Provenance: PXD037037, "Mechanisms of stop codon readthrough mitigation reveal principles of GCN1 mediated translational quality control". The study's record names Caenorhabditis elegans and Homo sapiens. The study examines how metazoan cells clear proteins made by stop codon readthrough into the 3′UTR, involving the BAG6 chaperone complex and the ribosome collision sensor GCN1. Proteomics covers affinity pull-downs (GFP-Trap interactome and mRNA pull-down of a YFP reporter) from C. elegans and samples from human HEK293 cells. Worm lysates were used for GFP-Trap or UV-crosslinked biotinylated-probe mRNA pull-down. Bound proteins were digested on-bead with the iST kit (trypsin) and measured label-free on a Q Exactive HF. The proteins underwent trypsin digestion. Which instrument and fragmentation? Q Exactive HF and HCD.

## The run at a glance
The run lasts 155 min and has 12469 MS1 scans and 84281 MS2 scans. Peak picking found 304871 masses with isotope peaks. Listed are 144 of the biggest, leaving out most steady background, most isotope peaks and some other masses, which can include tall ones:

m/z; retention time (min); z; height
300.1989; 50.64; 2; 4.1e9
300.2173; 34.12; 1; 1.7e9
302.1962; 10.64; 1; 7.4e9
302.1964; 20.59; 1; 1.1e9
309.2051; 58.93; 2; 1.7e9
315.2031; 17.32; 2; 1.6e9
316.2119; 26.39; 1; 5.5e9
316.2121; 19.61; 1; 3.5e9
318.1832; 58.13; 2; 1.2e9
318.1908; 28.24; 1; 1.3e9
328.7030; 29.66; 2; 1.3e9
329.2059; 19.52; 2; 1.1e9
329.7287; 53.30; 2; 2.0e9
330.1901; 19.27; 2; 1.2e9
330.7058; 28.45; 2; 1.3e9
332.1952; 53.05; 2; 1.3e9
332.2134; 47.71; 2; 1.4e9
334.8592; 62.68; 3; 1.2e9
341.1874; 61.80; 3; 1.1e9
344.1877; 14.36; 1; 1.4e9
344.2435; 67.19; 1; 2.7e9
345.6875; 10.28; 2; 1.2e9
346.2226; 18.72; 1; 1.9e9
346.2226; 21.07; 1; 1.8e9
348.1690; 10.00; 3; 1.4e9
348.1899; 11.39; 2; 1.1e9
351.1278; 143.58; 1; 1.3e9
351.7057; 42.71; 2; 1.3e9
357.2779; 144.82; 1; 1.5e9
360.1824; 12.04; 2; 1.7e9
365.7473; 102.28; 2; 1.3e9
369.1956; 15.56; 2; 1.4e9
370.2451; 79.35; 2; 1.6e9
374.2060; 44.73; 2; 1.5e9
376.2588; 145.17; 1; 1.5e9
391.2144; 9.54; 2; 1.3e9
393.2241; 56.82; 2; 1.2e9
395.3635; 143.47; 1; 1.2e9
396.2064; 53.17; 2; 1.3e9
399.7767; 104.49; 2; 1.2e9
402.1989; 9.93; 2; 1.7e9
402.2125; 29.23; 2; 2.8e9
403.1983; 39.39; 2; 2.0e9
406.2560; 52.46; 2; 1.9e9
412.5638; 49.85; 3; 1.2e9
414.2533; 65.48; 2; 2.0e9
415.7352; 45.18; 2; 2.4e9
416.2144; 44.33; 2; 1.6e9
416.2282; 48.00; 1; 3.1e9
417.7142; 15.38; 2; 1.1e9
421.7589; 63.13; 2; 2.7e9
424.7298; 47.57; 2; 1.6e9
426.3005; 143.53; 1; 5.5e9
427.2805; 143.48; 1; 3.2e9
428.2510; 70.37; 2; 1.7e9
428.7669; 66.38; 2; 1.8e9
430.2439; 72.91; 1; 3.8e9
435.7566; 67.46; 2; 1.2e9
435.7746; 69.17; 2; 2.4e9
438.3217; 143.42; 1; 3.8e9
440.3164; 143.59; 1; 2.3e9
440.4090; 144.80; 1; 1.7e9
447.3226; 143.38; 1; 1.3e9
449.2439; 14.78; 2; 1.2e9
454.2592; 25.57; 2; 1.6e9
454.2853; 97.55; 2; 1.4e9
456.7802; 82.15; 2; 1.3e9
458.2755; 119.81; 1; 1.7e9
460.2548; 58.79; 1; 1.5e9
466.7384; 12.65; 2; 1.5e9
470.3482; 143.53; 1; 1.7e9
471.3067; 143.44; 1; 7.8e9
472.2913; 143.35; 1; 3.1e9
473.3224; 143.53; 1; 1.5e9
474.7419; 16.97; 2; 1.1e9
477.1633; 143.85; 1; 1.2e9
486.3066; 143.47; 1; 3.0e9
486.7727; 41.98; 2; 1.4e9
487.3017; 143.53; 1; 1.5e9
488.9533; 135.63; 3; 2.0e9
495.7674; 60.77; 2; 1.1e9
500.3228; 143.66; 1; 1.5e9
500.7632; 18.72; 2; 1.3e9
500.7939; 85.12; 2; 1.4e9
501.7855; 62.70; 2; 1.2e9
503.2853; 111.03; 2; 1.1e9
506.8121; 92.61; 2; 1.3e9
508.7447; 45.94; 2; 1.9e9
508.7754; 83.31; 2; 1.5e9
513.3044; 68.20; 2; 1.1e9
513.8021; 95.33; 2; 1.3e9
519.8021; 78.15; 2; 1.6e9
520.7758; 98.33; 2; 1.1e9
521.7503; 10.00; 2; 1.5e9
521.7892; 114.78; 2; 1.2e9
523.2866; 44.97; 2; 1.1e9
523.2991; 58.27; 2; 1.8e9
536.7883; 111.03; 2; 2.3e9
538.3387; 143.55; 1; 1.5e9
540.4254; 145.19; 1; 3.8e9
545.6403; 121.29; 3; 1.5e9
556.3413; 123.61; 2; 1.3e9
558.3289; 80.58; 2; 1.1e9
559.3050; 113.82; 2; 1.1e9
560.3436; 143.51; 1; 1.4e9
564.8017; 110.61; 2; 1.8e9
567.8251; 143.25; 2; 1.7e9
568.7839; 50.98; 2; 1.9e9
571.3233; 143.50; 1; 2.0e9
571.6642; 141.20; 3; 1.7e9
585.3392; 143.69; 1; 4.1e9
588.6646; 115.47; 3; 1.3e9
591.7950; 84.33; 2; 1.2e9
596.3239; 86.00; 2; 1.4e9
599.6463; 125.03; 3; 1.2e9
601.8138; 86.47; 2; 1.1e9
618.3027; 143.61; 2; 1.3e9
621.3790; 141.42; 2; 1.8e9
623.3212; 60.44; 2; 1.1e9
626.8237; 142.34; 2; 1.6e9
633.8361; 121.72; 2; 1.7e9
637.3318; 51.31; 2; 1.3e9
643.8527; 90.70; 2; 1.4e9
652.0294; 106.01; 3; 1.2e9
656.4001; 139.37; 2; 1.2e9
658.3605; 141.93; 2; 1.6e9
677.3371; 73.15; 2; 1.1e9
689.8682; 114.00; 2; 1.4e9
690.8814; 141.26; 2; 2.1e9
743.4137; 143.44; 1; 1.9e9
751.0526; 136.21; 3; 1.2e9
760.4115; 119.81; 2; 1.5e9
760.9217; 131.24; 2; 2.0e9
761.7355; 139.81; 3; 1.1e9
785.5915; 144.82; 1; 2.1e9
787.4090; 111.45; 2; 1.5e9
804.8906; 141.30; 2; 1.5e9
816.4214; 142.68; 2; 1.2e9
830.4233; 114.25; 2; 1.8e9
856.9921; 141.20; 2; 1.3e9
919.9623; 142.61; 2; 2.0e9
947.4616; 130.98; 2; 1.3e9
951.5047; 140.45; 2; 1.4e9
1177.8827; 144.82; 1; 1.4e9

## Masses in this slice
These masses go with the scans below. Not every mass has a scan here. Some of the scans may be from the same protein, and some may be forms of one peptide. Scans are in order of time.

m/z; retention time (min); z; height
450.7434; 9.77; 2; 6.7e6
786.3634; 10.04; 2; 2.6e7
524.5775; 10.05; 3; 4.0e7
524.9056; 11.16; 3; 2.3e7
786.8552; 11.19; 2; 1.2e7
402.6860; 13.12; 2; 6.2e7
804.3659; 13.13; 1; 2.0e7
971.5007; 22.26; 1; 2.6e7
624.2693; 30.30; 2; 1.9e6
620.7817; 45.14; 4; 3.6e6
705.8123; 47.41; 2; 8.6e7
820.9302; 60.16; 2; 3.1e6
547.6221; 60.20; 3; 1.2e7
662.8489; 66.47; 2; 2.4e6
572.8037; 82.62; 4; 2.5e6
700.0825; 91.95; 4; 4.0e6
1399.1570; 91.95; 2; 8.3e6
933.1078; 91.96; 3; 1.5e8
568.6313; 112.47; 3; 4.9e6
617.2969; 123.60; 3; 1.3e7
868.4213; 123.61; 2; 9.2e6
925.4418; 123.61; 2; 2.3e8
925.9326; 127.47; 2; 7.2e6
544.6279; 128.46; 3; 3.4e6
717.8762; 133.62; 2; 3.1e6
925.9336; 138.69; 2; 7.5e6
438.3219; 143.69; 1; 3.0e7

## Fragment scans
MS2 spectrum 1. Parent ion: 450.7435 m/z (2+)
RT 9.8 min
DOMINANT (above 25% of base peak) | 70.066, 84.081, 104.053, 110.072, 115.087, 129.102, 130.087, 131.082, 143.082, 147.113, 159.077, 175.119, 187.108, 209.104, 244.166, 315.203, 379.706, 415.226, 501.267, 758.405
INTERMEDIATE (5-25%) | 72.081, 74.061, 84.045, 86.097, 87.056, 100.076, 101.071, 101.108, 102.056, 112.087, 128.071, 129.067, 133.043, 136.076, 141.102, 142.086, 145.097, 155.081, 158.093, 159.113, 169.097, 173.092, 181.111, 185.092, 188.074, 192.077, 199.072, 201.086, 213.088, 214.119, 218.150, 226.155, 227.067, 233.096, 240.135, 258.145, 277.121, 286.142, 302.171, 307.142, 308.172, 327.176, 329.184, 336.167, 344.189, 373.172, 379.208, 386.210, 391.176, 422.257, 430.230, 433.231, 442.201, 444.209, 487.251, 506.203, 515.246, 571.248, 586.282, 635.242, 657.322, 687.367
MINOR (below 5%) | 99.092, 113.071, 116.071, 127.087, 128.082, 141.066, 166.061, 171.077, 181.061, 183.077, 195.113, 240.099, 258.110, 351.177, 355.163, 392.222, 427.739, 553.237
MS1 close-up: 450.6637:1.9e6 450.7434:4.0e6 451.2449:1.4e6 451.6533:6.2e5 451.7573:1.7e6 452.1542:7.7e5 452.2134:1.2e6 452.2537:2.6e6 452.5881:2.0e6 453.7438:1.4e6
Peptide matches:
1. AAAK(+58.01)ADAPK - likely, 75%
Source protein: Hyaluronan/mRNA-binding protein domain-containing protein (vig-1, H2KYR1), if the peptide is right
Marked peaks: 147.113 -> y_1 | 244.166 -> y_2 | 315.203 -> y_3 | 430.230 -> y_4 | 501.267 -> y_5 | 687.367 -> y_6 | 344.189 -> y_6++ | 758.405 -> y_7 | 379.706 -> y_7++ | 415.226 -> y_8++ | 143.082 -> b_2 | 214.119 -> b_3 | 586.282 -> b_6 | 657.322 -> b_7 | 129.102 -> y_1-H2O | 130.087 -> y_1-NH3 | 226.155 -> y_2-H2O | 115.087 -> a_2 | 258.110 -> internal-ADA | 329.184 -> internal-AAK(+58.01) | 355.163 -> internal-ADAP | 373.172 -> internal-K(+58.01)AD | 444.209 -> internal-AK(+58.01)AD | 70.066 -> imm. P | 84.081 -> imm. K-NH3 | 101.108 -> imm. K

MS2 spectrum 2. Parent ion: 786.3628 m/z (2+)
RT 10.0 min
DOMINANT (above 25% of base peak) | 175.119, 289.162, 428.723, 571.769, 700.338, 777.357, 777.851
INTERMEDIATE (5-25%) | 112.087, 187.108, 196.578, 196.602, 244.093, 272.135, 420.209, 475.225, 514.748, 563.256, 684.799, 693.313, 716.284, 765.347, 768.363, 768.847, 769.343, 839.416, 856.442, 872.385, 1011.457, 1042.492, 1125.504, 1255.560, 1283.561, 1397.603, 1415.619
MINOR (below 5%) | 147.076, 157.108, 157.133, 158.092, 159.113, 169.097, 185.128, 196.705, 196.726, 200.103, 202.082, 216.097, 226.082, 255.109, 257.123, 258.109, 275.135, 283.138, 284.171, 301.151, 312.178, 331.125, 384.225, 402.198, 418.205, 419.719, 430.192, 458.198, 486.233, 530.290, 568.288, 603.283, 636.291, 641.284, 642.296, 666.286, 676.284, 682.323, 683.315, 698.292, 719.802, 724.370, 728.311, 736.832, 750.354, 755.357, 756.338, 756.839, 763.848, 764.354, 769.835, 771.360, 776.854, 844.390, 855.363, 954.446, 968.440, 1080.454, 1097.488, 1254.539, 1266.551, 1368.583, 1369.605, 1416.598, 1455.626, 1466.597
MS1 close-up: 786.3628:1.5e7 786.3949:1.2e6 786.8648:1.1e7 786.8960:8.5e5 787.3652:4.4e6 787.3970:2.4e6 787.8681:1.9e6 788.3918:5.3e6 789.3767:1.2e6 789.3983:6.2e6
Peptide matches:
1. VSNENGDRPQGENR - confident, 99%
Source protein: Hyaluronan/mRNA-binding protein domain-containing protein (vig-1, H2KYR1)
Marked peaks: 175.119 -> y_1 | 289.162 -> y_2 | 418.205 -> y_3 | 475.225 -> y_4 | 603.283 -> y_5 | 700.338 -> y_6 | 856.442 -> y_7 | 428.723 -> y_7++ | 486.233 -> y_8++ | 514.748 -> y_9++ | 571.769 -> y_10++ | 636.291 -> y_11++ | 693.313 -> y_12++ | 736.832 -> y_13++ | 187.108 -> b_2 | 301.151 -> b_3 | 430.192 -> b_4 | 716.284 -> b_7 | 872.385 -> b_8 | 1097.488 -> b_10 | 1283.561 -> b_12 | 1397.603 -> b_13 | 157.108 -> y_1-H2O | 158.092 -> y_1-NH3 | 272.135 -> y_2-NH3 | 458.198 -> y_4-NH3 | 682.323 -> y_6-H2O | 683.315 -> y_6-NH3 | 839.416 -> y_7-NH3 | 419.719 -> y_7-H2O++ | 420.209 -> y_7-NH3++ | 954.446 -> y_8-NH3 | 1011.457 -> y_9-NH3 | 1125.504 -> y_10-NH3 | 563.256 -> y_10-NH3++ | 1254.539 -> y_11-NH3 | 1368.583 -> y_12-NH3 | 684.799 -> y_12-NH3++ | 1455.626 -> y_13-NH3 | 728.311 -> y_13-NH3++ | 169.097 -> b_2-H2O | 283.138 -> b_3-H2O | 855.363 -> b_8-NH3 | 159.113 -> a_2 | 402.198 -> a_4 | 844.390 -> a_8 | 1255.560 -> a_12 | 1369.605 -> a_13 | 777.357 -> p-H2O++ | 777.851 -> p-NH3++ | 202.082 -> internal-SN | 216.097 -> internal-NE-CO | 226.082 -> internal-NE-H2O | 244.093 -> internal-NE | 331.125 -> internal-SNE | 112.087 -> imm. R-NH3

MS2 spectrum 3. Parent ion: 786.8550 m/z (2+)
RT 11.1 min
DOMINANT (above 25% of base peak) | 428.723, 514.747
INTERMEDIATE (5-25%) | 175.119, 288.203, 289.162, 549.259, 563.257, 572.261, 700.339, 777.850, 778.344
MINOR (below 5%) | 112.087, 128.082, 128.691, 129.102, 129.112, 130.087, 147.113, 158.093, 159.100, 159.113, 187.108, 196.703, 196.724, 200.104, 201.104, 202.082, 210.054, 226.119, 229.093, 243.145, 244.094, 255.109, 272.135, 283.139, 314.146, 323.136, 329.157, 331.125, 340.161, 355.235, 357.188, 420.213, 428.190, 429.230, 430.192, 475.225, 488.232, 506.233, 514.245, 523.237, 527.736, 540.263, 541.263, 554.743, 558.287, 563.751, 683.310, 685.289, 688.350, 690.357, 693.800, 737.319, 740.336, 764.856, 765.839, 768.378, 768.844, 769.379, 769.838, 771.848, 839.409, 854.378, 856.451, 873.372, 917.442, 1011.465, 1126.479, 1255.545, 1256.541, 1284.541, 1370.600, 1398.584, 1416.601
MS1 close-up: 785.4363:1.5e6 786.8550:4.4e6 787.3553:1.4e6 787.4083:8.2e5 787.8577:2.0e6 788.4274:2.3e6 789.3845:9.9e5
Against scan 2, the neutral mass is about 0.98 Da heavier. The peaks in common include scan 2's b_4, y_1, y_2, y_4, y_6, y_7, y_7++ and y_9++. Moved by the same mass, divided by the ion's charge: that scan's b_8 to 873.372, b_12 to 1284.541, b_13 to 1398.584, y_10++ to 572.261, y_12++ to 693.800.
Peptide matches:
1. VSNEN(+0.98)GDRPQGENR - confident, 99%
Source protein: Hyaluronan/mRNA-binding protein domain-containing protein (vig-1, H2KYR1)
Marked peaks: 175.119 -> y_1 | 289.162 -> y_2 | 475.225 -> y_4 | 700.339 -> y_6 | 856.451 -> y_7 | 428.723 -> y_7++ | 514.747 -> y_9++ | 572.261 -> y_10++ | 693.800 -> y_12++ | 737.319 -> y_13++ | 187.108 -> b_2 | 430.192 -> b_4 | 873.372 -> b_8 | 1284.541 -> b_12 | 1398.584 -> b_13 | 158.093 -> y_1-NH3 | 272.135 -> y_2-NH3 | 683.310 -> y_6-NH3 | 839.409 -> y_7-NH3 | 420.213 -> y_7-NH3++ | 1011.465 -> y_9-NH3 | 506.233 -> y_9-NH3++ | 1126.479 -> y_10-NH3 | 563.257 -> y_10-H2O++ | 563.751 -> y_10-NH3++ | 1255.545 -> y_11-NH3 | 685.289 -> y_12-NH3++ | 283.139 -> b_3-H2O | 428.190 -> b_8-H2O++ | 159.113 -> a_2 | 1370.600 -> a_13 | 777.850 -> p-H2O++ | 778.344 -> p-NH3++ | 202.082 -> internal-SN | 226.119 -> internal-PQ | 244.094 -> internal-NE | 329.157 -> internal-GDR | 331.125 -> internal-SNE | 112.087 -> imm. R-NH3 | 129.112 -> imm. R

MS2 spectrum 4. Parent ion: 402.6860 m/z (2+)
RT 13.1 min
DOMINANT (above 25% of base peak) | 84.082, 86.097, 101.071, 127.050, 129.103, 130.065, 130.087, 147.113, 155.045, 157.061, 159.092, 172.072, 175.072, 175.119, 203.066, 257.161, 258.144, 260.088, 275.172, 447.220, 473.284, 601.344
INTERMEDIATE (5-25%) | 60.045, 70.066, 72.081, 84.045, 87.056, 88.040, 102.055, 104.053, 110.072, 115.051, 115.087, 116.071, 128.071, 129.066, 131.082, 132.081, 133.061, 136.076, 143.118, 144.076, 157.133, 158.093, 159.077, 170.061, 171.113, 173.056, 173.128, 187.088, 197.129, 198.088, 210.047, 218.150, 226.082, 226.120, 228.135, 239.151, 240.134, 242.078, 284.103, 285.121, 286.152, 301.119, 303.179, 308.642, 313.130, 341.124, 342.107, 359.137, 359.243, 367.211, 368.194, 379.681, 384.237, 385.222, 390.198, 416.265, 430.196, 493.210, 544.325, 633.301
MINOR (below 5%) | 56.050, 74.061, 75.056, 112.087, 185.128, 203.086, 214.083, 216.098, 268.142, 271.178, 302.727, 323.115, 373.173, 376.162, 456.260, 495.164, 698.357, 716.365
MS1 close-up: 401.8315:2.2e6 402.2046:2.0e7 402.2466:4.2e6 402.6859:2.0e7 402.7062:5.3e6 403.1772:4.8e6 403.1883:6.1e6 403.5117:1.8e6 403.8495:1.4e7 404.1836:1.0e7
Peptide matches:
1. GNWGDQK - probable, 95%
Source protein: Hyaluronan/mRNA-binding protein domain-containing protein (vig-1, H2KYR1) (or a close relative)
Marked peaks: 147.113 -> y_1 | 275.172 -> y_2 | 390.198 -> y_3 | 447.220 -> y_4 | 633.301 -> y_5 | 172.072 -> b_2 | 129.103 -> y_1-H2O | 130.087 -> y_1-NH3 | 257.161 -> y_2-H2O | 258.144 -> y_2-NH3 | 373.173 -> y_3-NH3 | 430.196 -> y_4-NH3 | 308.642 -> y_5-NH3++ | 155.045 -> b_2-NH3 | 341.124 -> b_3-NH3 | 144.076 -> a_2 | 359.137 -> internal-WGD | 84.045 -> imm. Q-NH3 | 84.082 -> imm. K-NH3 | 87.056 -> imm. N | 88.040 -> imm. D | 101.071 -> imm. Q | 159.092 -> imm. W

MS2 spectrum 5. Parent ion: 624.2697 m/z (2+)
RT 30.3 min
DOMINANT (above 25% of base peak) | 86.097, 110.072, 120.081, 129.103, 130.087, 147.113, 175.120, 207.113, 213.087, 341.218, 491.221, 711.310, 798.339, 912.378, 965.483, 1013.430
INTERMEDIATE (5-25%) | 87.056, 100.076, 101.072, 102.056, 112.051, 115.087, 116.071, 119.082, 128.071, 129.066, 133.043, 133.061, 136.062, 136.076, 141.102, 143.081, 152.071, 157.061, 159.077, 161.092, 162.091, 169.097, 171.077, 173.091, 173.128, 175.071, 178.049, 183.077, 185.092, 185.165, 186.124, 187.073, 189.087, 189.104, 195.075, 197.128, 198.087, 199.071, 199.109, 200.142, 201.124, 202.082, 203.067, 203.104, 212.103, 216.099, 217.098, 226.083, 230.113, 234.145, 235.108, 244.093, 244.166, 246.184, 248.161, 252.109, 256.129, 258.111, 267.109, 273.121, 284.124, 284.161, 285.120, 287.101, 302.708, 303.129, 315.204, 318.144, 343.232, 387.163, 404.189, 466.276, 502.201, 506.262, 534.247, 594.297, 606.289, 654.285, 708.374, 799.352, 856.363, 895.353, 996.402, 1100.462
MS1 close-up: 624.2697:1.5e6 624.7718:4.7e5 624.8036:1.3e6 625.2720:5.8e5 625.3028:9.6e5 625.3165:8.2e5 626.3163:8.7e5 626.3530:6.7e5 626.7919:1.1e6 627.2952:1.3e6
Peptide matches:
1. FSTNSGYSNDR - confident, 99%
Source protein: DOMON domain-containing protein (C13B4.1, A0A486WXC8)
Marked peaks: 175.120 -> y_1 | 404.189 -> y_3 | 491.221 -> y_4 | 654.285 -> y_5 | 711.310 -> y_6 | 798.339 -> y_7 | 912.378 -> y_8 | 1013.430 -> y_9 | 1100.462 -> y_10 | 235.108 -> b_2 | 273.121 -> y_2-NH3 | 387.163 -> y_3-NH3 | 895.353 -> y_8-NH3 | 996.402 -> y_9-NH3 | 217.098 -> b_2-H2O | 318.144 -> b_3-H2O | 207.113 -> a_2 | 285.120 -> internal-STN-H2O | 303.129 -> internal-STN | 87.056 -> imm. N | 120.081 -> imm. F | 136.076 -> imm. Y

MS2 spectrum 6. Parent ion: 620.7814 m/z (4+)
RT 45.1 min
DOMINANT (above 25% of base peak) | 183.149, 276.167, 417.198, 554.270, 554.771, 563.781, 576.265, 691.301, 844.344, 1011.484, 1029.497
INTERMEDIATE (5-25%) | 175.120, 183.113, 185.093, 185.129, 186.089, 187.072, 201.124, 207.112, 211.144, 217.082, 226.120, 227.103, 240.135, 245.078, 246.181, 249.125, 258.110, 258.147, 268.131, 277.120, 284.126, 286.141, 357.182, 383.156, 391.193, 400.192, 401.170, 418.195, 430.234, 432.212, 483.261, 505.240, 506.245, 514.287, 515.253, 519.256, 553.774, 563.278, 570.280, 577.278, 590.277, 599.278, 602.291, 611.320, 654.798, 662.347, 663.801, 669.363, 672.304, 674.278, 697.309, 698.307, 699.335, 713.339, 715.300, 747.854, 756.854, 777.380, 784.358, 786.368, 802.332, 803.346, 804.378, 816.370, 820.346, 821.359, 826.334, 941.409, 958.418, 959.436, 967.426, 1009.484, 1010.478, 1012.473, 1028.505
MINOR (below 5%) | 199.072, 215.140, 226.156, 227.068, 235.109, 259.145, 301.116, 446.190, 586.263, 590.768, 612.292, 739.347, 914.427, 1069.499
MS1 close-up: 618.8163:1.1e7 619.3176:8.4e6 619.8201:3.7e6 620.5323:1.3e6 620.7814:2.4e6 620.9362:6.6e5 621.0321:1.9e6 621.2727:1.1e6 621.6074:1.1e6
Peptide matches:
1. ENREGEEPKQEVSFEDGQDTR selected as M+1 - confident, 99%
Source protein: Hyaluronan/mRNA-binding protein domain-containing protein (vig-1, H2KYR1)
Marked peaks: 175.120 -> y_1 | 276.167 -> y_2 | 391.193 -> y_3 | 519.256 -> y_4 | 576.265 -> y_5 | 691.301 -> y_6 | 820.346 -> y_7 | 967.426 -> y_8 | 400.192 -> b_3 | 586.263 -> b_5 | 715.300 -> b_6 | 844.344 -> b_7 | 941.409 -> b_8 | 1069.499 -> b_9 | 599.278 -> b_10++ | 663.801 -> b_11++ | 713.339 -> b_12++ | 756.854 -> b_13++ | 259.145 -> y_2-NH3 | 674.278 -> y_6-NH3 | 802.332 -> y_7-H2O | 697.309 -> y_12-NH3++ | 227.068 -> b_2-NH3 | 826.334 -> b_7-H2O | 590.277 -> b_10-H2O++ | 590.768 -> b_10-NH3++ | 654.798 -> b_11-H2O++ | 747.854 -> b_13-H2O++ | 301.116 -> internal-DGQ | 483.261 -> internal-EPKQ | 669.363 -> internal-PKQEVS

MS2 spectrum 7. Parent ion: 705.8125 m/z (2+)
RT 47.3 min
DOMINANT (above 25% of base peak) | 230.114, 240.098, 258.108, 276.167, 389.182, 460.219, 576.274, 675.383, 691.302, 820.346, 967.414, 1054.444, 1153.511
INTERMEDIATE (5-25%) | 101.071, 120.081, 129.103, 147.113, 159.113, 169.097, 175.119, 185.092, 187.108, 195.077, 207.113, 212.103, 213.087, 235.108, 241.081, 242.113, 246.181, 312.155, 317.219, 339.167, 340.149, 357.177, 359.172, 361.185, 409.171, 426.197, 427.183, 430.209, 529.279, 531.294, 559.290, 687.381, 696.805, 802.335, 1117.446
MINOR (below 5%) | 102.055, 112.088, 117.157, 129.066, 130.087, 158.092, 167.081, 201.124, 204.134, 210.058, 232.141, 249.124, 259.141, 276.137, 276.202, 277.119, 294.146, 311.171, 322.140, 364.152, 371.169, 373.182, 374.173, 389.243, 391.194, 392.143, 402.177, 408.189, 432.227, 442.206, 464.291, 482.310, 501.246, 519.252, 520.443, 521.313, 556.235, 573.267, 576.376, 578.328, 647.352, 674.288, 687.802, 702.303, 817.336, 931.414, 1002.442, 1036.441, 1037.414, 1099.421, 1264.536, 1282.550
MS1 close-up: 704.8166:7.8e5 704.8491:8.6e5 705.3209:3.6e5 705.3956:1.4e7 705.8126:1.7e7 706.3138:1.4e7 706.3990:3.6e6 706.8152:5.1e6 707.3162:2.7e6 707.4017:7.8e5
Peptide matches:
1. QEVSFEDGQDTR - confident, 99%
Source protein: Hyaluronan/mRNA-binding protein domain-containing protein (vig-1, H2KYR1)
Marked peaks: 175.119 -> y_1 | 276.167 -> y_2 | 391.194 -> y_3 | 519.252 -> y_4 | 576.274 -> y_5 | 691.302 -> y_6 | 820.346 -> y_7 | 967.414 -> y_8 | 1054.444 -> y_9 | 1153.511 -> y_10 | 1282.550 -> y_11 | 258.108 -> b_2 | 357.177 -> b_3 | 158.092 -> y_1-NH3 | 259.141 -> y_2-NH3 | 373.182 -> y_3-H2O | 501.246 -> y_4-H2O | 802.335 -> y_7-H2O | 1036.441 -> y_9-H2O | 1037.414 -> y_9-NH3 | 1264.536 -> y_11-H2O | 240.098 -> b_2-H2O | 241.081 -> b_2-NH3 | 339.167 -> b_3-H2O | 340.149 -> b_3-NH3 | 426.197 -> b_4-H2O | 427.183 -> b_4-NH3 | 573.267 -> b_5-H2O | 702.303 -> b_6-H2O | 817.336 -> b_7-H2O | 1117.446 -> b_10-H2O | 101.071 -> a_1 | 230.114 -> a_2 | 696.805 -> p-H2O++ | 159.113 -> internal-VS-CO | 169.097 -> internal-VS-H2O | 187.108 -> internal-VS | 207.113 -> internal-SF-CO | 235.108 -> internal-SF | 249.124 -> internal-FE-CO | 277.119 -> internal-FE | 364.152 -> internal-SFE | 392.143 -> internal-FED | 102.055 -> imm. E | 112.088 -> imm. R-NH3 | 120.081 -> imm. F

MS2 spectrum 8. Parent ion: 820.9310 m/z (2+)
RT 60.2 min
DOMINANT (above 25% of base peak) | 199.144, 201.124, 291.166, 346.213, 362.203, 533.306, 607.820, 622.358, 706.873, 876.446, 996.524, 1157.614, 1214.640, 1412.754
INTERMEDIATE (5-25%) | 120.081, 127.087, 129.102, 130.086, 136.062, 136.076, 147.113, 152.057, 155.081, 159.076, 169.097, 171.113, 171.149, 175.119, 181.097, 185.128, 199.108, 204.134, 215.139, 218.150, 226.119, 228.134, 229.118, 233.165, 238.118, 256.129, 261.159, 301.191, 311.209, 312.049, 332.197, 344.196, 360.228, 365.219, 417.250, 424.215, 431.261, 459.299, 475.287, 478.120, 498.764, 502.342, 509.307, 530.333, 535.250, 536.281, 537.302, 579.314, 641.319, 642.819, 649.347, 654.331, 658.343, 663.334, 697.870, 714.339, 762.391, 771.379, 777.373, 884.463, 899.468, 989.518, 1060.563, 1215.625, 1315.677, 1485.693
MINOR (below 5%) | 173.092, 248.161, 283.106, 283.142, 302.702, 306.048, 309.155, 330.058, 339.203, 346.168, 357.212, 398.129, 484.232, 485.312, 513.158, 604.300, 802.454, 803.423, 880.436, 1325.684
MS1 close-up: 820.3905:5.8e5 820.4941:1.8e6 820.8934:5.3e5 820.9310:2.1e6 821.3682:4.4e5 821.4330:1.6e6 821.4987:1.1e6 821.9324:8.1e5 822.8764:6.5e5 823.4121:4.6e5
Peptide matches:
1. VEPTGPAIVEDERTK - confident, 99%
Source protein: Probable 26S proteasome regulatory subunit 10B (rpt-4, O17071)
Marked peaks: 147.113 -> y_1 | 248.161 -> y_2 | 533.306 -> y_4 | 777.373 -> y_6 | 876.446 -> y_7 | 989.518 -> y_8 | 1060.563 -> y_9 | 1157.614 -> y_10 | 579.314 -> y_10++ | 1214.640 -> y_11 | 607.820 -> y_11++ | 1315.677 -> y_12 | 658.343 -> y_12++ | 1412.754 -> y_13 | 706.873 -> y_13++ | 771.379 -> y_14++ | 229.118 -> b_2 | 484.232 -> b_5 | 129.102 -> y_1-H2O | 130.086 -> y_1-NH3 | 649.347 -> y_12-H2O++ | 697.870 -> y_13-H2O++ | 762.391 -> y_14-H2O++ | 201.124 -> a_2 | 226.119 -> internal-GPA | 238.118 -> internal-PTG-H2O | 256.129 -> internal-PTG | 339.203 -> internal-GPAI | 424.215 -> internal-PTGPA | 537.302 -> internal-PTGPAI

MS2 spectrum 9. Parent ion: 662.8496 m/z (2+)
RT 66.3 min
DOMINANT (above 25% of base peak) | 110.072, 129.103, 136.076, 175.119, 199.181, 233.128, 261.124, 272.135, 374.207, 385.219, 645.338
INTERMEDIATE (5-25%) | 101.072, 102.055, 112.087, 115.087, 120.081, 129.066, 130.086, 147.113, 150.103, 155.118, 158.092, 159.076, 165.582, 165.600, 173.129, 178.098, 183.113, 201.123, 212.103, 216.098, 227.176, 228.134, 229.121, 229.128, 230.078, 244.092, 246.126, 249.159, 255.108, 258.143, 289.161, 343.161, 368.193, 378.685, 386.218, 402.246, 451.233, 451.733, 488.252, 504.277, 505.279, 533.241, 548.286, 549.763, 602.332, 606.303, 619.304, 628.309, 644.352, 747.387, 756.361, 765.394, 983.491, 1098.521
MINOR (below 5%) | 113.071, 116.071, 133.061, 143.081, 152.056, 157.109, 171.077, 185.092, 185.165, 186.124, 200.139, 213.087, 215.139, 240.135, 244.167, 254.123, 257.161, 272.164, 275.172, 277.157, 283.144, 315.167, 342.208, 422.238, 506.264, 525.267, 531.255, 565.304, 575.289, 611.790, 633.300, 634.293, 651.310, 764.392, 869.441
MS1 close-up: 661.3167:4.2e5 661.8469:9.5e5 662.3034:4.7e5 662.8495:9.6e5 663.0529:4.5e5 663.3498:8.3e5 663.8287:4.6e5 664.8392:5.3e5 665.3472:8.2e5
Peptide matches:
1. LIDNLHDESLR - confident, 99%
Source protein: Dynactin subunit 1 (dnc-1, E2JKZ0)
Marked peaks: 175.119 -> y_1 | 504.277 -> y_4 | 619.304 -> y_5 | 756.361 -> y_6 | 378.685 -> y_6++ | 869.441 -> y_7 | 983.491 -> y_8 | 1098.521 -> y_9 | 549.763 -> y_9++ | 606.303 -> y_10++ | 227.176 -> b_2 | 157.109 -> y_1-H2O | 158.092 -> y_1-NH3 | 199.181 -> a_2 | 343.161 -> internal-IDN | 102.055 -> imm. E | 110.072 -> imm. H | 112.087 -> imm. R-NH3

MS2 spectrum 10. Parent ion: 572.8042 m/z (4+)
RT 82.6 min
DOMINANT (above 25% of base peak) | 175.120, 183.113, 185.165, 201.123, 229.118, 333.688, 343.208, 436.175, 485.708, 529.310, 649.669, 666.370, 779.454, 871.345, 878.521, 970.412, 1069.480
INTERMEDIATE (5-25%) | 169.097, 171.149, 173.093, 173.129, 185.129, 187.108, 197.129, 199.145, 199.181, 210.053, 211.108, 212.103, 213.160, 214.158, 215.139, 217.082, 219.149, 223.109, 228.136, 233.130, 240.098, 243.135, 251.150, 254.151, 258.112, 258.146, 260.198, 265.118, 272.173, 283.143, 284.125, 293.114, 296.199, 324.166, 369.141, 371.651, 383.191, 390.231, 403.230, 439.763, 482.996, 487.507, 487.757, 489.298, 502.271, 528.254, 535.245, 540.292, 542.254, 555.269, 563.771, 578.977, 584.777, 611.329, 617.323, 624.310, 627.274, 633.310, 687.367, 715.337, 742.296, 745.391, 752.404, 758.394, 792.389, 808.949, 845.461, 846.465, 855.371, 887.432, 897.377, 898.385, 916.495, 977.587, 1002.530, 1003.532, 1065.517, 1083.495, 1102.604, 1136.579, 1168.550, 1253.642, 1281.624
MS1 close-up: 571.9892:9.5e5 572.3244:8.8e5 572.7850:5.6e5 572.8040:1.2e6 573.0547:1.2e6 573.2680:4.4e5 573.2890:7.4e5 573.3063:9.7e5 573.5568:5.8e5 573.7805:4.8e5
Peptide matches:
1. EVIPDREEDEVVVIHK(+58.01)APR - likely, 75%
Source protein: Hyaluronan/mRNA-binding protein domain-containing protein (vig-1, H2KYR1), if the peptide is right
Marked peaks: 175.120 -> y_1 | 272.173 -> y_2 | 343.208 -> y_3 | 529.310 -> y_4 | 666.370 -> y_5 | 333.688 -> y_5++ | 779.454 -> y_6 | 390.231 -> y_6++ | 878.521 -> y_7 | 439.763 -> y_7++ | 977.587 -> y_8 | 489.298 -> y_8++ | 578.977 -> y_14+++ | 617.323 -> y_15+++ | 649.669 -> y_16+++ | 487.507 -> y_16++++ | 687.367 -> y_17+++ | 229.118 -> b_2 | 1083.495 -> b_9 | 542.254 -> b_9++ | 211.108 -> b_2-H2O | 201.123 -> a_2 | 169.097 -> internal-AP | 171.149 -> internal-VV-CO | 185.165 -> internal-VI-CO | 199.145 -> internal-VV | 213.160 -> internal-VI | 251.150 -> internal-IH | 258.146 -> internal-K(+58.01)A | 324.166 -> internal-HK(+58.01) | 627.274 -> internal-PDREE | 742.296 -> internal-PDREED | 487.757 -> y_16++++ isotope

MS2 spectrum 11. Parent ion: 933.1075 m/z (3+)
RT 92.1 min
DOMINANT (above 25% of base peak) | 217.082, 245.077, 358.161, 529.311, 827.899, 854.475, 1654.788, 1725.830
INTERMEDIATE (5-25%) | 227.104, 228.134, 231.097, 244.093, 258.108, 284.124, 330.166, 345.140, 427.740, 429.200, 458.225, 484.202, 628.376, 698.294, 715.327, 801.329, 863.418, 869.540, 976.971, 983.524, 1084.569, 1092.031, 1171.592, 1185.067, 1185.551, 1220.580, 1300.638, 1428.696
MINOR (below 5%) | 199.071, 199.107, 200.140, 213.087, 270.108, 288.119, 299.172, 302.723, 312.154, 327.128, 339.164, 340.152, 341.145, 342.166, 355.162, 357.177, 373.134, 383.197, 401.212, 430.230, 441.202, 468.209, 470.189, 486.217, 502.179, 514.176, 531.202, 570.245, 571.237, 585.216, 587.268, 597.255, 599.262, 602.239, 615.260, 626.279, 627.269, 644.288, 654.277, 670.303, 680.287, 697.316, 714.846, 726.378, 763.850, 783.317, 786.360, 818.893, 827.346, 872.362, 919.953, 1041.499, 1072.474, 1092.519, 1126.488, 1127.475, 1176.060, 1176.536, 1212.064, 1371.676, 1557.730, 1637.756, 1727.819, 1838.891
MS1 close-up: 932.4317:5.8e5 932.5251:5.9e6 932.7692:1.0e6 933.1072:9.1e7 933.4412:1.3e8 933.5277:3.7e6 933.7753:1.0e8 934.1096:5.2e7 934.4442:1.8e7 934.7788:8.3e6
Peptide matches:
1. DELAGETENIAPEGAESTEPEVPREK - confident, 99%
Source protein: Hyaluronan/mRNA-binding protein domain-containing protein (vig-1, H2KYR1)
Marked peaks: 529.311 -> y_4 | 628.376 -> y_5 | 854.475 -> y_7 | 427.740 -> y_7++ | 983.524 -> y_8 | 1084.569 -> y_9 | 1171.592 -> y_10 | 1300.638 -> y_11 | 1371.676 -> y_12 | 1428.696 -> y_13 | 714.846 -> y_13++ | 1557.730 -> y_14 | 1654.788 -> y_15 | 827.899 -> y_15++ | 1725.830 -> y_16 | 863.418 -> y_16++ | 1838.891 -> y_17 | 919.953 -> y_17++ | 976.971 -> y_18++ | 1041.499 -> y_19++ | 1092.031 -> y_20++ | 1185.067 -> y_22++ | 1220.580 -> y_23++ | 245.077 -> b_2 | 358.161 -> b_3 | 429.200 -> b_4 | 486.217 -> b_5 | 615.260 -> b_6 | 1072.474 -> b_10 | 1637.756 -> y_15-NH3 | 818.893 -> y_15-H2O++ | 1176.060 -> y_22-H2O++ | 1176.536 -> y_22-NH3++ | 1212.064 -> y_23-NH3++ | 340.152 -> b_3-H2O | 468.209 -> b_5-H2O | 597.255 -> b_6-H2O | 698.294 -> b_7-H2O | 827.346 -> b_8-H2O | 1126.488 -> b_11-NH3 | 217.082 -> a_2 | 330.166 -> a_3 | 458.225 -> a_5 | 587.268 -> a_6 | 199.107 -> internal-PE-CO | 200.140 -> internal-NI-CO | 213.087 -> internal-ET-H2O | 227.104 -> internal-PE | 228.134 -> internal-NI | 231.097 -> internal-ET | 244.093 -> internal-EN | 258.108 -> internal-AGE | 270.108 -> internal-GET-H2O | 284.124 -> internal-PEG | 288.119 -> internal-GET | 299.172 -> internal-NIA | 327.128 -> internal-TEN-H2O | 339.164 -> internal-ENI-H2O | 345.140 -> internal-TEN | 355.162 -> internal-APEG | 357.177 -> internal-ENI | 484.202 -> internal-PEGAE | 571.237 -> internal-PEGAES

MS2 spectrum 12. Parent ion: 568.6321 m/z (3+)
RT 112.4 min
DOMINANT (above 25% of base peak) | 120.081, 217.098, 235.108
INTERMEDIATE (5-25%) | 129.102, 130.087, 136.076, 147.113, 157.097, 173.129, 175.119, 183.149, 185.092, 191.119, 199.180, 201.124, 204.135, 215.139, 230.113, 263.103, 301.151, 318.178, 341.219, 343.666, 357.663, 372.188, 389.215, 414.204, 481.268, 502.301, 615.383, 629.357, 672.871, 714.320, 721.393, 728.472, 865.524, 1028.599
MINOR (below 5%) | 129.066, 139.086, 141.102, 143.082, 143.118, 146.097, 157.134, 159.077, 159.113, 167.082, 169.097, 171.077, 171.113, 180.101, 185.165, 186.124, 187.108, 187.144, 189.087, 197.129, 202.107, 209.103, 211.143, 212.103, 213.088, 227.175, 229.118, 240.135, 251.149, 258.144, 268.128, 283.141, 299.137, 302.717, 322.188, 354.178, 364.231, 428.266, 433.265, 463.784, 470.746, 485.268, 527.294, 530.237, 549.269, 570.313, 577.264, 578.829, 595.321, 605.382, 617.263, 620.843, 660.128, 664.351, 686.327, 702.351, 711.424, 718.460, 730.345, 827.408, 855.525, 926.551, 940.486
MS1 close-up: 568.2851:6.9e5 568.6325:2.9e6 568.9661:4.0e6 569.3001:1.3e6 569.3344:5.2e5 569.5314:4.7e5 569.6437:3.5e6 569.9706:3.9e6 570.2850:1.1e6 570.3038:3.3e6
Peptide matches:
1. FDPSTQYHLLLANGK - confident, 99%
Source protein: DOMON domain-containing protein (C13B4.1, A0A486WXC8)
Marked peaks: 147.113 -> y_1 | 204.135 -> y_2 | 318.178 -> y_3 | 389.215 -> y_4 | 502.301 -> y_5 | 615.383 -> y_6 | 728.472 -> y_7 | 865.524 -> y_8 | 433.265 -> y_8++ | 1028.599 -> y_9 | 578.829 -> y_10++ | 629.357 -> y_11++ | 672.871 -> y_12++ | 721.393 -> y_13++ | 481.268 -> y_13+++ | 263.103 -> b_2 | 129.102 -> y_1-H2O | 130.087 -> y_1-NH3 | 186.124 -> y_2-H2O | 187.108 -> y_2-NH3 | 301.151 -> y_3-NH3 | 372.188 -> y_4-NH3 | 485.268 -> y_5-NH3 | 570.313 -> y_10-NH3++ | 620.843 -> y_11-NH3++ | 664.351 -> y_12-NH3++ | 235.108 -> a_2 | 157.097 -> internal-PS-CO | 167.082 -> internal-PS-H2O | 171.077 -> internal-ST-H2O | 185.092 -> internal-PS | 189.087 -> internal-ST | 199.180 -> internal-LL-CO | 212.103 -> internal-TQ-H2O | 213.088 -> internal-DP | 227.175 -> internal-LL | 230.113 -> internal-TQ | 251.149 -> internal-HL | 530.237 -> internal-TQYH | 577.264 -> internal-PSTQY | 714.320 -> internal-PSTQYH | 120.081 -> imm. F | 136.076 -> imm. Y

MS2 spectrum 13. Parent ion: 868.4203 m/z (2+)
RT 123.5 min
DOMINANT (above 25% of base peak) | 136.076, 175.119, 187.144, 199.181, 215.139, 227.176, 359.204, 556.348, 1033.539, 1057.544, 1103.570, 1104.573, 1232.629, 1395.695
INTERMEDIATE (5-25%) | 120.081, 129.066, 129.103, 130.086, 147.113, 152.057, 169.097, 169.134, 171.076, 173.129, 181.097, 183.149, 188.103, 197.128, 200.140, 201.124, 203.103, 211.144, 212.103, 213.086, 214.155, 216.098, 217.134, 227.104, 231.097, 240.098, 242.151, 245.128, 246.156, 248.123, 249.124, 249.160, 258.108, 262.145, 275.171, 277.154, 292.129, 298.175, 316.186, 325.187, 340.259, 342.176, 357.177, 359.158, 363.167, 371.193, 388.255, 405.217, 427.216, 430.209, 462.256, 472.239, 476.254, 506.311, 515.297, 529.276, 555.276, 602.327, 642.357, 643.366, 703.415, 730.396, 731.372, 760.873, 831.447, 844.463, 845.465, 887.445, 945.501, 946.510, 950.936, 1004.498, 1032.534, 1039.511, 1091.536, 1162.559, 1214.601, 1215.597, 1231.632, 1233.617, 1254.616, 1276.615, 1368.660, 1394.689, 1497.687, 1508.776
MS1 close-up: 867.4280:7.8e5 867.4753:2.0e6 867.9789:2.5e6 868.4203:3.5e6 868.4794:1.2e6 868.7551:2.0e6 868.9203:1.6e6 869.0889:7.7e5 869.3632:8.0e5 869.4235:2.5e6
Peptide matches:
1. NTPFNASDDAFPALGAK - probable, 90%
Source protein: Hyaluronan/mRNA-binding protein domain-containing protein (vig-1, H2KYR1)
Marked peaks: 147.113 -> y_1 | 275.171 -> y_3 | 388.255 -> y_4 | 556.348 -> y_6 | 703.415 -> y_7 | 1004.498 -> y_10 | 1091.536 -> y_11 | 1162.559 -> y_12 | 1276.615 -> y_13 | 760.873 -> y_15++ | 216.098 -> b_2 | 129.103 -> y_1-H2O | 130.086 -> y_1-NH3 | 200.140 -> y_2-H2O | 201.124 -> y_2-NH3 | 188.103 -> a_2 | 120.081 -> imm. F

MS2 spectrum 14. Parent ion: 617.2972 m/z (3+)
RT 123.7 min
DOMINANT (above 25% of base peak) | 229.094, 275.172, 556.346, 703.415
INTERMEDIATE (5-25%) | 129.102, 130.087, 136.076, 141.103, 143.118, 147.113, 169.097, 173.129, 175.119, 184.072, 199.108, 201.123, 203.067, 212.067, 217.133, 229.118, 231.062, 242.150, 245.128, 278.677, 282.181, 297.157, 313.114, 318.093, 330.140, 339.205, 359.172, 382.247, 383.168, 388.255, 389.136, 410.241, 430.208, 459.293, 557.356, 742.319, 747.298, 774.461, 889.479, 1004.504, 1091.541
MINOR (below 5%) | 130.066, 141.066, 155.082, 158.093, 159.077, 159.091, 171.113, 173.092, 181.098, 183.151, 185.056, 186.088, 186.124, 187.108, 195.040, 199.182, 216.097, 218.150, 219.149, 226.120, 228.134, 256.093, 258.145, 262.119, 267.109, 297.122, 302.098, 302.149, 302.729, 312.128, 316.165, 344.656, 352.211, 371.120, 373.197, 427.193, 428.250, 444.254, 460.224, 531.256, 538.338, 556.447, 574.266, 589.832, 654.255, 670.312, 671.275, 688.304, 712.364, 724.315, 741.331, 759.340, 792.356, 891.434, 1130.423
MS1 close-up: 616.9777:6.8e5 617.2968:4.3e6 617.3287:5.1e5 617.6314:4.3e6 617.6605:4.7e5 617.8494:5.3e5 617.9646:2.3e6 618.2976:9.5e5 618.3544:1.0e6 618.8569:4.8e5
Against scan 13, the neutral mass is about 114.04 Da heavier. The two peak together, so the shorter may have broken off the longer in the ion source. The peaks in common include that scan's y_1, y_3, y_4, y_6, y_7, y_10 and y_11. Shifted by that mass: scan 13's b_2 to 330.140 (b_3 here).
Peptide matches:
1. NNTPFNASDDAFPALGAK - confident, 99%
Source protein: Hyaluronan/mRNA-binding protein domain-containing protein (vig-1, H2KYR1)
Marked peaks: 147.113 -> y_1 | 218.150 -> y_2 | 275.172 -> y_3 | 388.255 -> y_4 | 459.293 -> y_5 | 556.346 -> y_6 | 278.677 -> y_6++ | 703.415 -> y_7 | 352.211 -> y_7++ | 889.479 -> y_9 | 1004.504 -> y_10 | 1091.541 -> y_11 | 229.094 -> b_2 | 330.140 -> b_3 | 427.193 -> b_4 | 574.266 -> b_5 | 688.304 -> b_6 | 759.340 -> b_7 | 129.102 -> y_1-H2O | 130.087 -> y_1-NH3 | 201.123 -> y_2-NH3 | 258.145 -> y_3-NH3 | 212.067 -> b_2-NH3 | 312.128 -> b_3-H2O | 313.114 -> b_3-NH3 | 671.275 -> b_6-NH3 | 741.331 -> b_7-H2O | 742.319 -> b_7-NH3 | 302.149 -> a_3 | 141.066 -> internal-AS-H2O | 141.103 -> internal-PA-CO | 143.118 -> internal-LG-CO | 158.093 -> internal-NA-CO | 159.077 -> internal-AS | 169.097 -> internal-PA | 171.113 -> internal-LG | 181.098 -> internal-TP-H2O | 185.056 -> internal-SD-H2O | 186.088 -> internal-NA | 199.108 -> internal-TP | 203.067 -> internal-SD | 216.097 -> internal-NT | 217.133 -> internal-PF-CO | 231.062 -> internal-DD | 242.150 -> internal-ALG | 245.128 -> internal-PF | 262.119 -> internal-FN | 282.181 -> internal-PAL | 302.098 -> internal-DDA | 316.165 -> internal-AFP | 318.093 -> internal-SDD | 339.205 -> internal-PALG | 359.172 -> internal-PFN | 410.241 -> internal-PALGA | 430.208 -> internal-PFNA

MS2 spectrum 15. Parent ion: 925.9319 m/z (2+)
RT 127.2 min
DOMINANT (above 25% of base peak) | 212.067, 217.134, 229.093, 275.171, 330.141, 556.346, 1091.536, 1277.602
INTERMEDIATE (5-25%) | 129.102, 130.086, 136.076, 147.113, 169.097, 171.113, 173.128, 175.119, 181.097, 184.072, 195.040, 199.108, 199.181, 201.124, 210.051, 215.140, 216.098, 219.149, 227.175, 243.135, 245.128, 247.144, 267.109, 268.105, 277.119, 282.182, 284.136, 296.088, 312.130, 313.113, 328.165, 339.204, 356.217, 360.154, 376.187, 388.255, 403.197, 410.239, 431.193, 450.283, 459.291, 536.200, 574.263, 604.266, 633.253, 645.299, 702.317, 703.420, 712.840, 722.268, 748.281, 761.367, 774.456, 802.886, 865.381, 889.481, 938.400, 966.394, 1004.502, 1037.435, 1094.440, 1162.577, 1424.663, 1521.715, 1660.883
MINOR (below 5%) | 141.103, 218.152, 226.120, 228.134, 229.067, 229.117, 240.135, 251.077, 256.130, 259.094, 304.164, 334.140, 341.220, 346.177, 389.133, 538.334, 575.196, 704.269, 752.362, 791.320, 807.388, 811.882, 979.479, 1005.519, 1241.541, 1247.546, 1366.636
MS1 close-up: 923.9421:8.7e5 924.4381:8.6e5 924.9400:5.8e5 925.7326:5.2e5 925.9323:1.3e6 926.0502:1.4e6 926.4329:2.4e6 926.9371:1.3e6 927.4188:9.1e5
Relative to scan 14, this peptide measures about 0.98 Da heavier. The peaks in common include scan 14's y_3, y_4, y_5, y_6, y_7, y_9, y_10 and y_11.
Peptide matches:
1. NNTPFN(+0.98)ASDDAFPALGAK - confident, 99%
Source protein: Hyaluronan/mRNA-binding protein domain-containing protein (vig-1, H2KYR1)
Marked peaks: 147.113 -> y_1 | 218.152 -> y_2 | 275.171 -> y_3 | 388.255 -> y_4 | 459.291 -> y_5 | 556.346 -> y_6 | 703.420 -> y_7 | 774.456 -> y_8 | 889.481 -> y_9 | 1004.502 -> y_10 | 1091.536 -> y_11 | 1162.577 -> y_12 | 1277.602 -> y_13 | 1424.663 -> y_14 | 712.840 -> y_14++ | 1521.715 -> y_15 | 761.367 -> y_15++ | 811.882 -> y_16++ | 229.093 -> b_2 | 330.141 -> b_3 | 574.263 -> b_5 | 129.102 -> y_1-H2O | 130.086 -> y_1-NH3 | 201.124 -> y_2-NH3 | 752.362 -> y_15-H2O++ | 802.886 -> y_16-H2O++ | 212.067 -> b_2-NH3 | 312.130 -> b_3-H2O | 313.113 -> b_3-NH3 | 141.103 -> internal-PA-CO | 169.097 -> internal-PA | 171.113 -> internal-LG | 181.097 -> internal-TP-H2O | 199.108 -> internal-TP | 216.098 -> internal-NT | 217.134 -> internal-PF-CO | 245.128 -> internal-PF | 282.182 -> internal-PAL | 328.165 -> internal-TPF-H2O | 334.140 -> internal-FN(+0.98)A | 339.204 -> internal-PALG | 346.177 -> internal-TPF | 360.154 -> internal-PFN(+0.98) | 389.133 -> internal-N(+0.98)ASD | 410.239 -> internal-PALGA | 431.193 -> internal-PFN(+0.98)A | 633.253 -> internal-PFN(+0.98)ASD

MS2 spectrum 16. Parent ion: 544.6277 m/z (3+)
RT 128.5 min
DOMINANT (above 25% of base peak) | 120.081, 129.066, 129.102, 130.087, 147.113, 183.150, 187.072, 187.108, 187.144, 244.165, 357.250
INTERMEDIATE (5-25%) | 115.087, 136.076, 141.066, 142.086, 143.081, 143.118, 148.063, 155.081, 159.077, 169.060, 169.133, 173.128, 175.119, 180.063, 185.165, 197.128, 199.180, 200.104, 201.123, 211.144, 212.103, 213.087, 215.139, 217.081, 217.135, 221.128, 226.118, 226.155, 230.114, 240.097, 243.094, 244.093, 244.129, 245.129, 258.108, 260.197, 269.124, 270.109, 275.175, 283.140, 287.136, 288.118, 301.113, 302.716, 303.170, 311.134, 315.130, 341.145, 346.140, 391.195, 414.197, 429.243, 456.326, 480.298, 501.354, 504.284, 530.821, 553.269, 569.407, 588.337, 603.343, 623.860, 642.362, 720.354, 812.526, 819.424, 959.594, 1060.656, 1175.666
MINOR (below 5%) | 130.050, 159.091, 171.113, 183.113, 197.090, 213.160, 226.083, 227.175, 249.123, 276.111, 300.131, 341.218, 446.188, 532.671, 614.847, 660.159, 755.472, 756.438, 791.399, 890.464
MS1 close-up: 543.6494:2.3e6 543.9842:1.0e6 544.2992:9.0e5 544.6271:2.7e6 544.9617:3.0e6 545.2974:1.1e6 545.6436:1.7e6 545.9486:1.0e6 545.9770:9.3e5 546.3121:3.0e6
Peptide matches:
1. AGEGAADTFGK(+58.01)LVPIK - likely, 75%
Source protein: Hyaluronan/mRNA-binding protein domain-containing protein (vig-1, H2KYR1), if the peptide is right
Marked peaks: 147.113 -> y_1 | 260.197 -> y_2 | 357.250 -> y_3 | 569.407 -> y_5 | 812.526 -> y_7 | 959.594 -> y_8 | 480.298 -> y_8++ | 530.821 -> y_9++ | 1175.666 -> y_10 | 588.337 -> y_10++ | 623.860 -> y_11++ | 129.066 -> b_2 | 258.108 -> b_3 | 315.130 -> b_4 | 129.102 -> y_1-H2O | 130.087 -> y_1-NH3 | 614.847 -> y_11-H2O++ | 240.097 -> b_3-H2O | 230.114 -> a_3 | 287.136 -> a_4 | 200.104 -> internal-GAA | 226.083 -> internal-GEG-H2O | 244.093 -> internal-GEG | 270.109 -> internal-ADT-H2O | 288.118 -> internal-ADT | 391.195 -> internal-FGK(+58.01) | 504.284 -> internal-FGK(+58.01)L | 120.081 -> imm. F

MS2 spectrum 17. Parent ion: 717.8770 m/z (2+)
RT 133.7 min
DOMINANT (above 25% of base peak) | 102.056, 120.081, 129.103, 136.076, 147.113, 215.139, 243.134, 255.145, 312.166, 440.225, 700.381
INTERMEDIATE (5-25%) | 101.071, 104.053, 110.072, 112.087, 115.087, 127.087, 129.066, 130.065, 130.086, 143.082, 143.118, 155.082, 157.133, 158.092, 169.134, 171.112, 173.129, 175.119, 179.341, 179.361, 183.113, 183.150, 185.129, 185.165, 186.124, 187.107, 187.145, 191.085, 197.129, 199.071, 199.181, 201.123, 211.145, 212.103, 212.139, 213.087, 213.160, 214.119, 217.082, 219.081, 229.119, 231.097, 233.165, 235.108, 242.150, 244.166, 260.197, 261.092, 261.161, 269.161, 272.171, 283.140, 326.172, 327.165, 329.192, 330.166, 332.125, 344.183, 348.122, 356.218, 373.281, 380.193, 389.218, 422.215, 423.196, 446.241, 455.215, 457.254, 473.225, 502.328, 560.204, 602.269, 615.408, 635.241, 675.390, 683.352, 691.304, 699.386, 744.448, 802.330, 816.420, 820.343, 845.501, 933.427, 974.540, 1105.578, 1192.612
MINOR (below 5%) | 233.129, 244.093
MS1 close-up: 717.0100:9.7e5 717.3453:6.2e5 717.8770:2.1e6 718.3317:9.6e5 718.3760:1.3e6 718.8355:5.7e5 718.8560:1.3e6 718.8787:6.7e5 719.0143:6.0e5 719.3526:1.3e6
Peptide matches:
1. LESMETELEILK - confident, 99%
Source protein: Dynactin subunit 1 (dnc-1, E2JKZ0)
Marked peaks: 147.113 -> y_1 | 260.197 -> y_2 | 373.281 -> y_3 | 502.328 -> y_4 | 615.408 -> y_5 | 744.448 -> y_6 | 845.501 -> y_7 | 974.540 -> y_8 | 1105.578 -> y_9 | 1192.612 -> y_10 | 243.134 -> b_2 | 330.166 -> b_3 | 820.343 -> b_7 | 933.427 -> b_8 | 129.103 -> y_1-H2O | 130.086 -> y_1-NH3 | 802.330 -> b_7-H2O | 215.139 -> a_2 | 326.172 -> internal-TEL-H2O | 344.183 -> internal-TEL | 348.122 -> internal-ESM | 356.218 -> internal-LEI | 473.225 -> internal-ETEL | 102.056 -> imm. E | 104.053 -> imm. M

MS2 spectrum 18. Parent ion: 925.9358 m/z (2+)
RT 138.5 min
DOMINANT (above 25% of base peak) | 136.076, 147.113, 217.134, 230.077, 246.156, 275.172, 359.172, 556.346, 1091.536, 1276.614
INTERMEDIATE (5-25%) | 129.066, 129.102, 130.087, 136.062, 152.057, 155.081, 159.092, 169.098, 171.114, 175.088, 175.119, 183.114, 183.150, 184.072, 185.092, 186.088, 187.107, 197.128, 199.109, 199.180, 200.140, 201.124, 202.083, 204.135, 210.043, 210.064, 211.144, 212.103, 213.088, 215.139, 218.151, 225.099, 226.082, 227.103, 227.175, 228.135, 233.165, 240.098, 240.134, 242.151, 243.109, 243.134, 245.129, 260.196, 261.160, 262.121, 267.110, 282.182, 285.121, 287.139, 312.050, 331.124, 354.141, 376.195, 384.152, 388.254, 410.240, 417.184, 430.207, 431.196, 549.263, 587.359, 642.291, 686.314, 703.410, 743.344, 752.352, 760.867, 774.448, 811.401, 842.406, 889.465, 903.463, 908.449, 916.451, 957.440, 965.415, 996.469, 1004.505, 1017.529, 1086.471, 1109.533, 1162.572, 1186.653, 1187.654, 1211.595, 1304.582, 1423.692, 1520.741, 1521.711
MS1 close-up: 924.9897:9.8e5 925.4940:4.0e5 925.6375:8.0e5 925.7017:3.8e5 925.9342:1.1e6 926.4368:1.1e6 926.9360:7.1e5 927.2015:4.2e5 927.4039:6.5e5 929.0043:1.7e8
Same precursor as scan 15, but 11 min later. A modification may sit on another residue here, which would move the fragments between the two sites. Recurring here: scan 15's y_4, y_6, y_7, y_8, y_9, y_10, y_11 and y_12.
Peptide matches:
1. N(+0.98)NTPFNASDDAFPALGAK - possible, 60%
2. NN(+0.98)TPFNASDDAFPALGAK - possible, 40%
Same sequence; the site is what is uncertain.
Source protein: Hyaluronan/mRNA-binding protein domain-containing protein (vig-1, H2KYR1)
Marked peaks under the best match: 147.113 -> y_1 | 218.151 -> y_2 | 275.172 -> y_3 | 388.254 -> y_4 | 556.346 -> y_6 | 703.410 -> y_7 | 774.448 -> y_8 | 889.465 -> y_9 | 1004.505 -> y_10 | 1091.536 -> y_11 | 1162.572 -> y_12 | 1276.614 -> y_13 | 1423.692 -> y_14 | 1520.741 -> y_15 | 760.867 -> y_15++ | 811.401 -> y_16++ | 230.077 -> b_2 | 331.124 -> b_3 | 129.102 -> y_1-H2O | 130.087 -> y_1-NH3 | 200.140 -> y_2-H2O | 201.124 -> y_2-NH3 | 752.352 -> y_15-NH3++ | 202.083 -> a_2 | 242.151 -> internal-ALG | 282.182 -> internal-PAL | 359.172 -> internal-PFN | 410.240 -> internal-PALGA | 430.207 -> internal-PFNA

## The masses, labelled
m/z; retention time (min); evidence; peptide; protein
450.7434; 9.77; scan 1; AAAK(+58.01)ADAPK (uncertain); vig-1, if the peptide is right
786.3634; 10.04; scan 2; VSNENGDRPQGENR; vig-1
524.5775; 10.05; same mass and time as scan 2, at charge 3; VSNENGDRPQGENR; vig-1
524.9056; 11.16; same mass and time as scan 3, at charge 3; VSNEN(+0.98)GDRPQGENR; vig-1
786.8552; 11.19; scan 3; VSNEN(+0.98)GDRPQGENR; vig-1
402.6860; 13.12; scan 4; GNWGDQK; vig-1 (or a close relative)
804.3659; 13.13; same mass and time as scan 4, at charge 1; GNWGDQK; vig-1 (or a close relative)
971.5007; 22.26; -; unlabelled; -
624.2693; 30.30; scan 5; FSTNSGYSNDR; C13B4.1
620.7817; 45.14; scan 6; ENREGEEPKQEVSFEDGQDTR selected as M+1; vig-1
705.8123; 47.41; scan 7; QEVSFEDGQDTR; vig-1
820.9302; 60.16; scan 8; VEPTGPAIVEDERTK; rpt-4
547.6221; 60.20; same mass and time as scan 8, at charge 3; VEPTGPAIVEDERTK; rpt-4
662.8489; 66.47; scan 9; LIDNLHDESLR; dnc-1
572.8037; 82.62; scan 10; EVIPDREEDEVVVIHK(+58.01)APR (uncertain); vig-1, if the peptide is right
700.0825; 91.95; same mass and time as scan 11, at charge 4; DELAGETENIAPEGAESTEPEVPREK; vig-1
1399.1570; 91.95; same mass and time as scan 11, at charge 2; DELAGETENIAPEGAESTEPEVPREK; vig-1
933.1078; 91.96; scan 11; DELAGETENIAPEGAESTEPEVPREK; vig-1
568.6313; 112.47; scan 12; FDPSTQYHLLLANGK; C13B4.1
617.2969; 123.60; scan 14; NNTPFNASDDAFPALGAK; vig-1
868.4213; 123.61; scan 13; NTPFNASDDAFPALGAK; vig-1
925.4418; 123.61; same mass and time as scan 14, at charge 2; NNTPFNASDDAFPALGAK; vig-1
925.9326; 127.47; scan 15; NNTPFN(+0.98)ASDDAFPALGAK; vig-1
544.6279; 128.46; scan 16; AGEGAADTFGK(+58.01)LVPIK (uncertain); vig-1, if the peptide is right
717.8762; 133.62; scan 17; LESMETELEILK; dnc-1
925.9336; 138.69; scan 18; N(+0.98)NTPFNASDDAFPALGAK (site uncertain); vig-1
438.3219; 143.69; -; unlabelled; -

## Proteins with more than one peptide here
- Scans 2, 3, 4, 6, 7, 11, 13, 14, 15 and 18: 7 peptides of Hyaluronan/mRNA-binding protein domain-containing protein (vig-1, H2KYR1). These scans cover residues 91-104, 131-151, 203-235 and 361-378 of its 378 residues. 1 of the peptides could also come from a close relative. Scans 1, 10 and 16 may belong here too.
- Scans 5 and 12: 2 peptides of DOMON domain-containing protein (C13B4.1, A0A486WXC8). These scans cover residues 152-166 and 662-672 of its 1025 residues.
- Scans 9 and 17: 2 peptides of Dynactin subunit 1 (dnc-1, E2JKZ0). These scans cover residues 434-445 and 1250-1260 of its 1351 residues.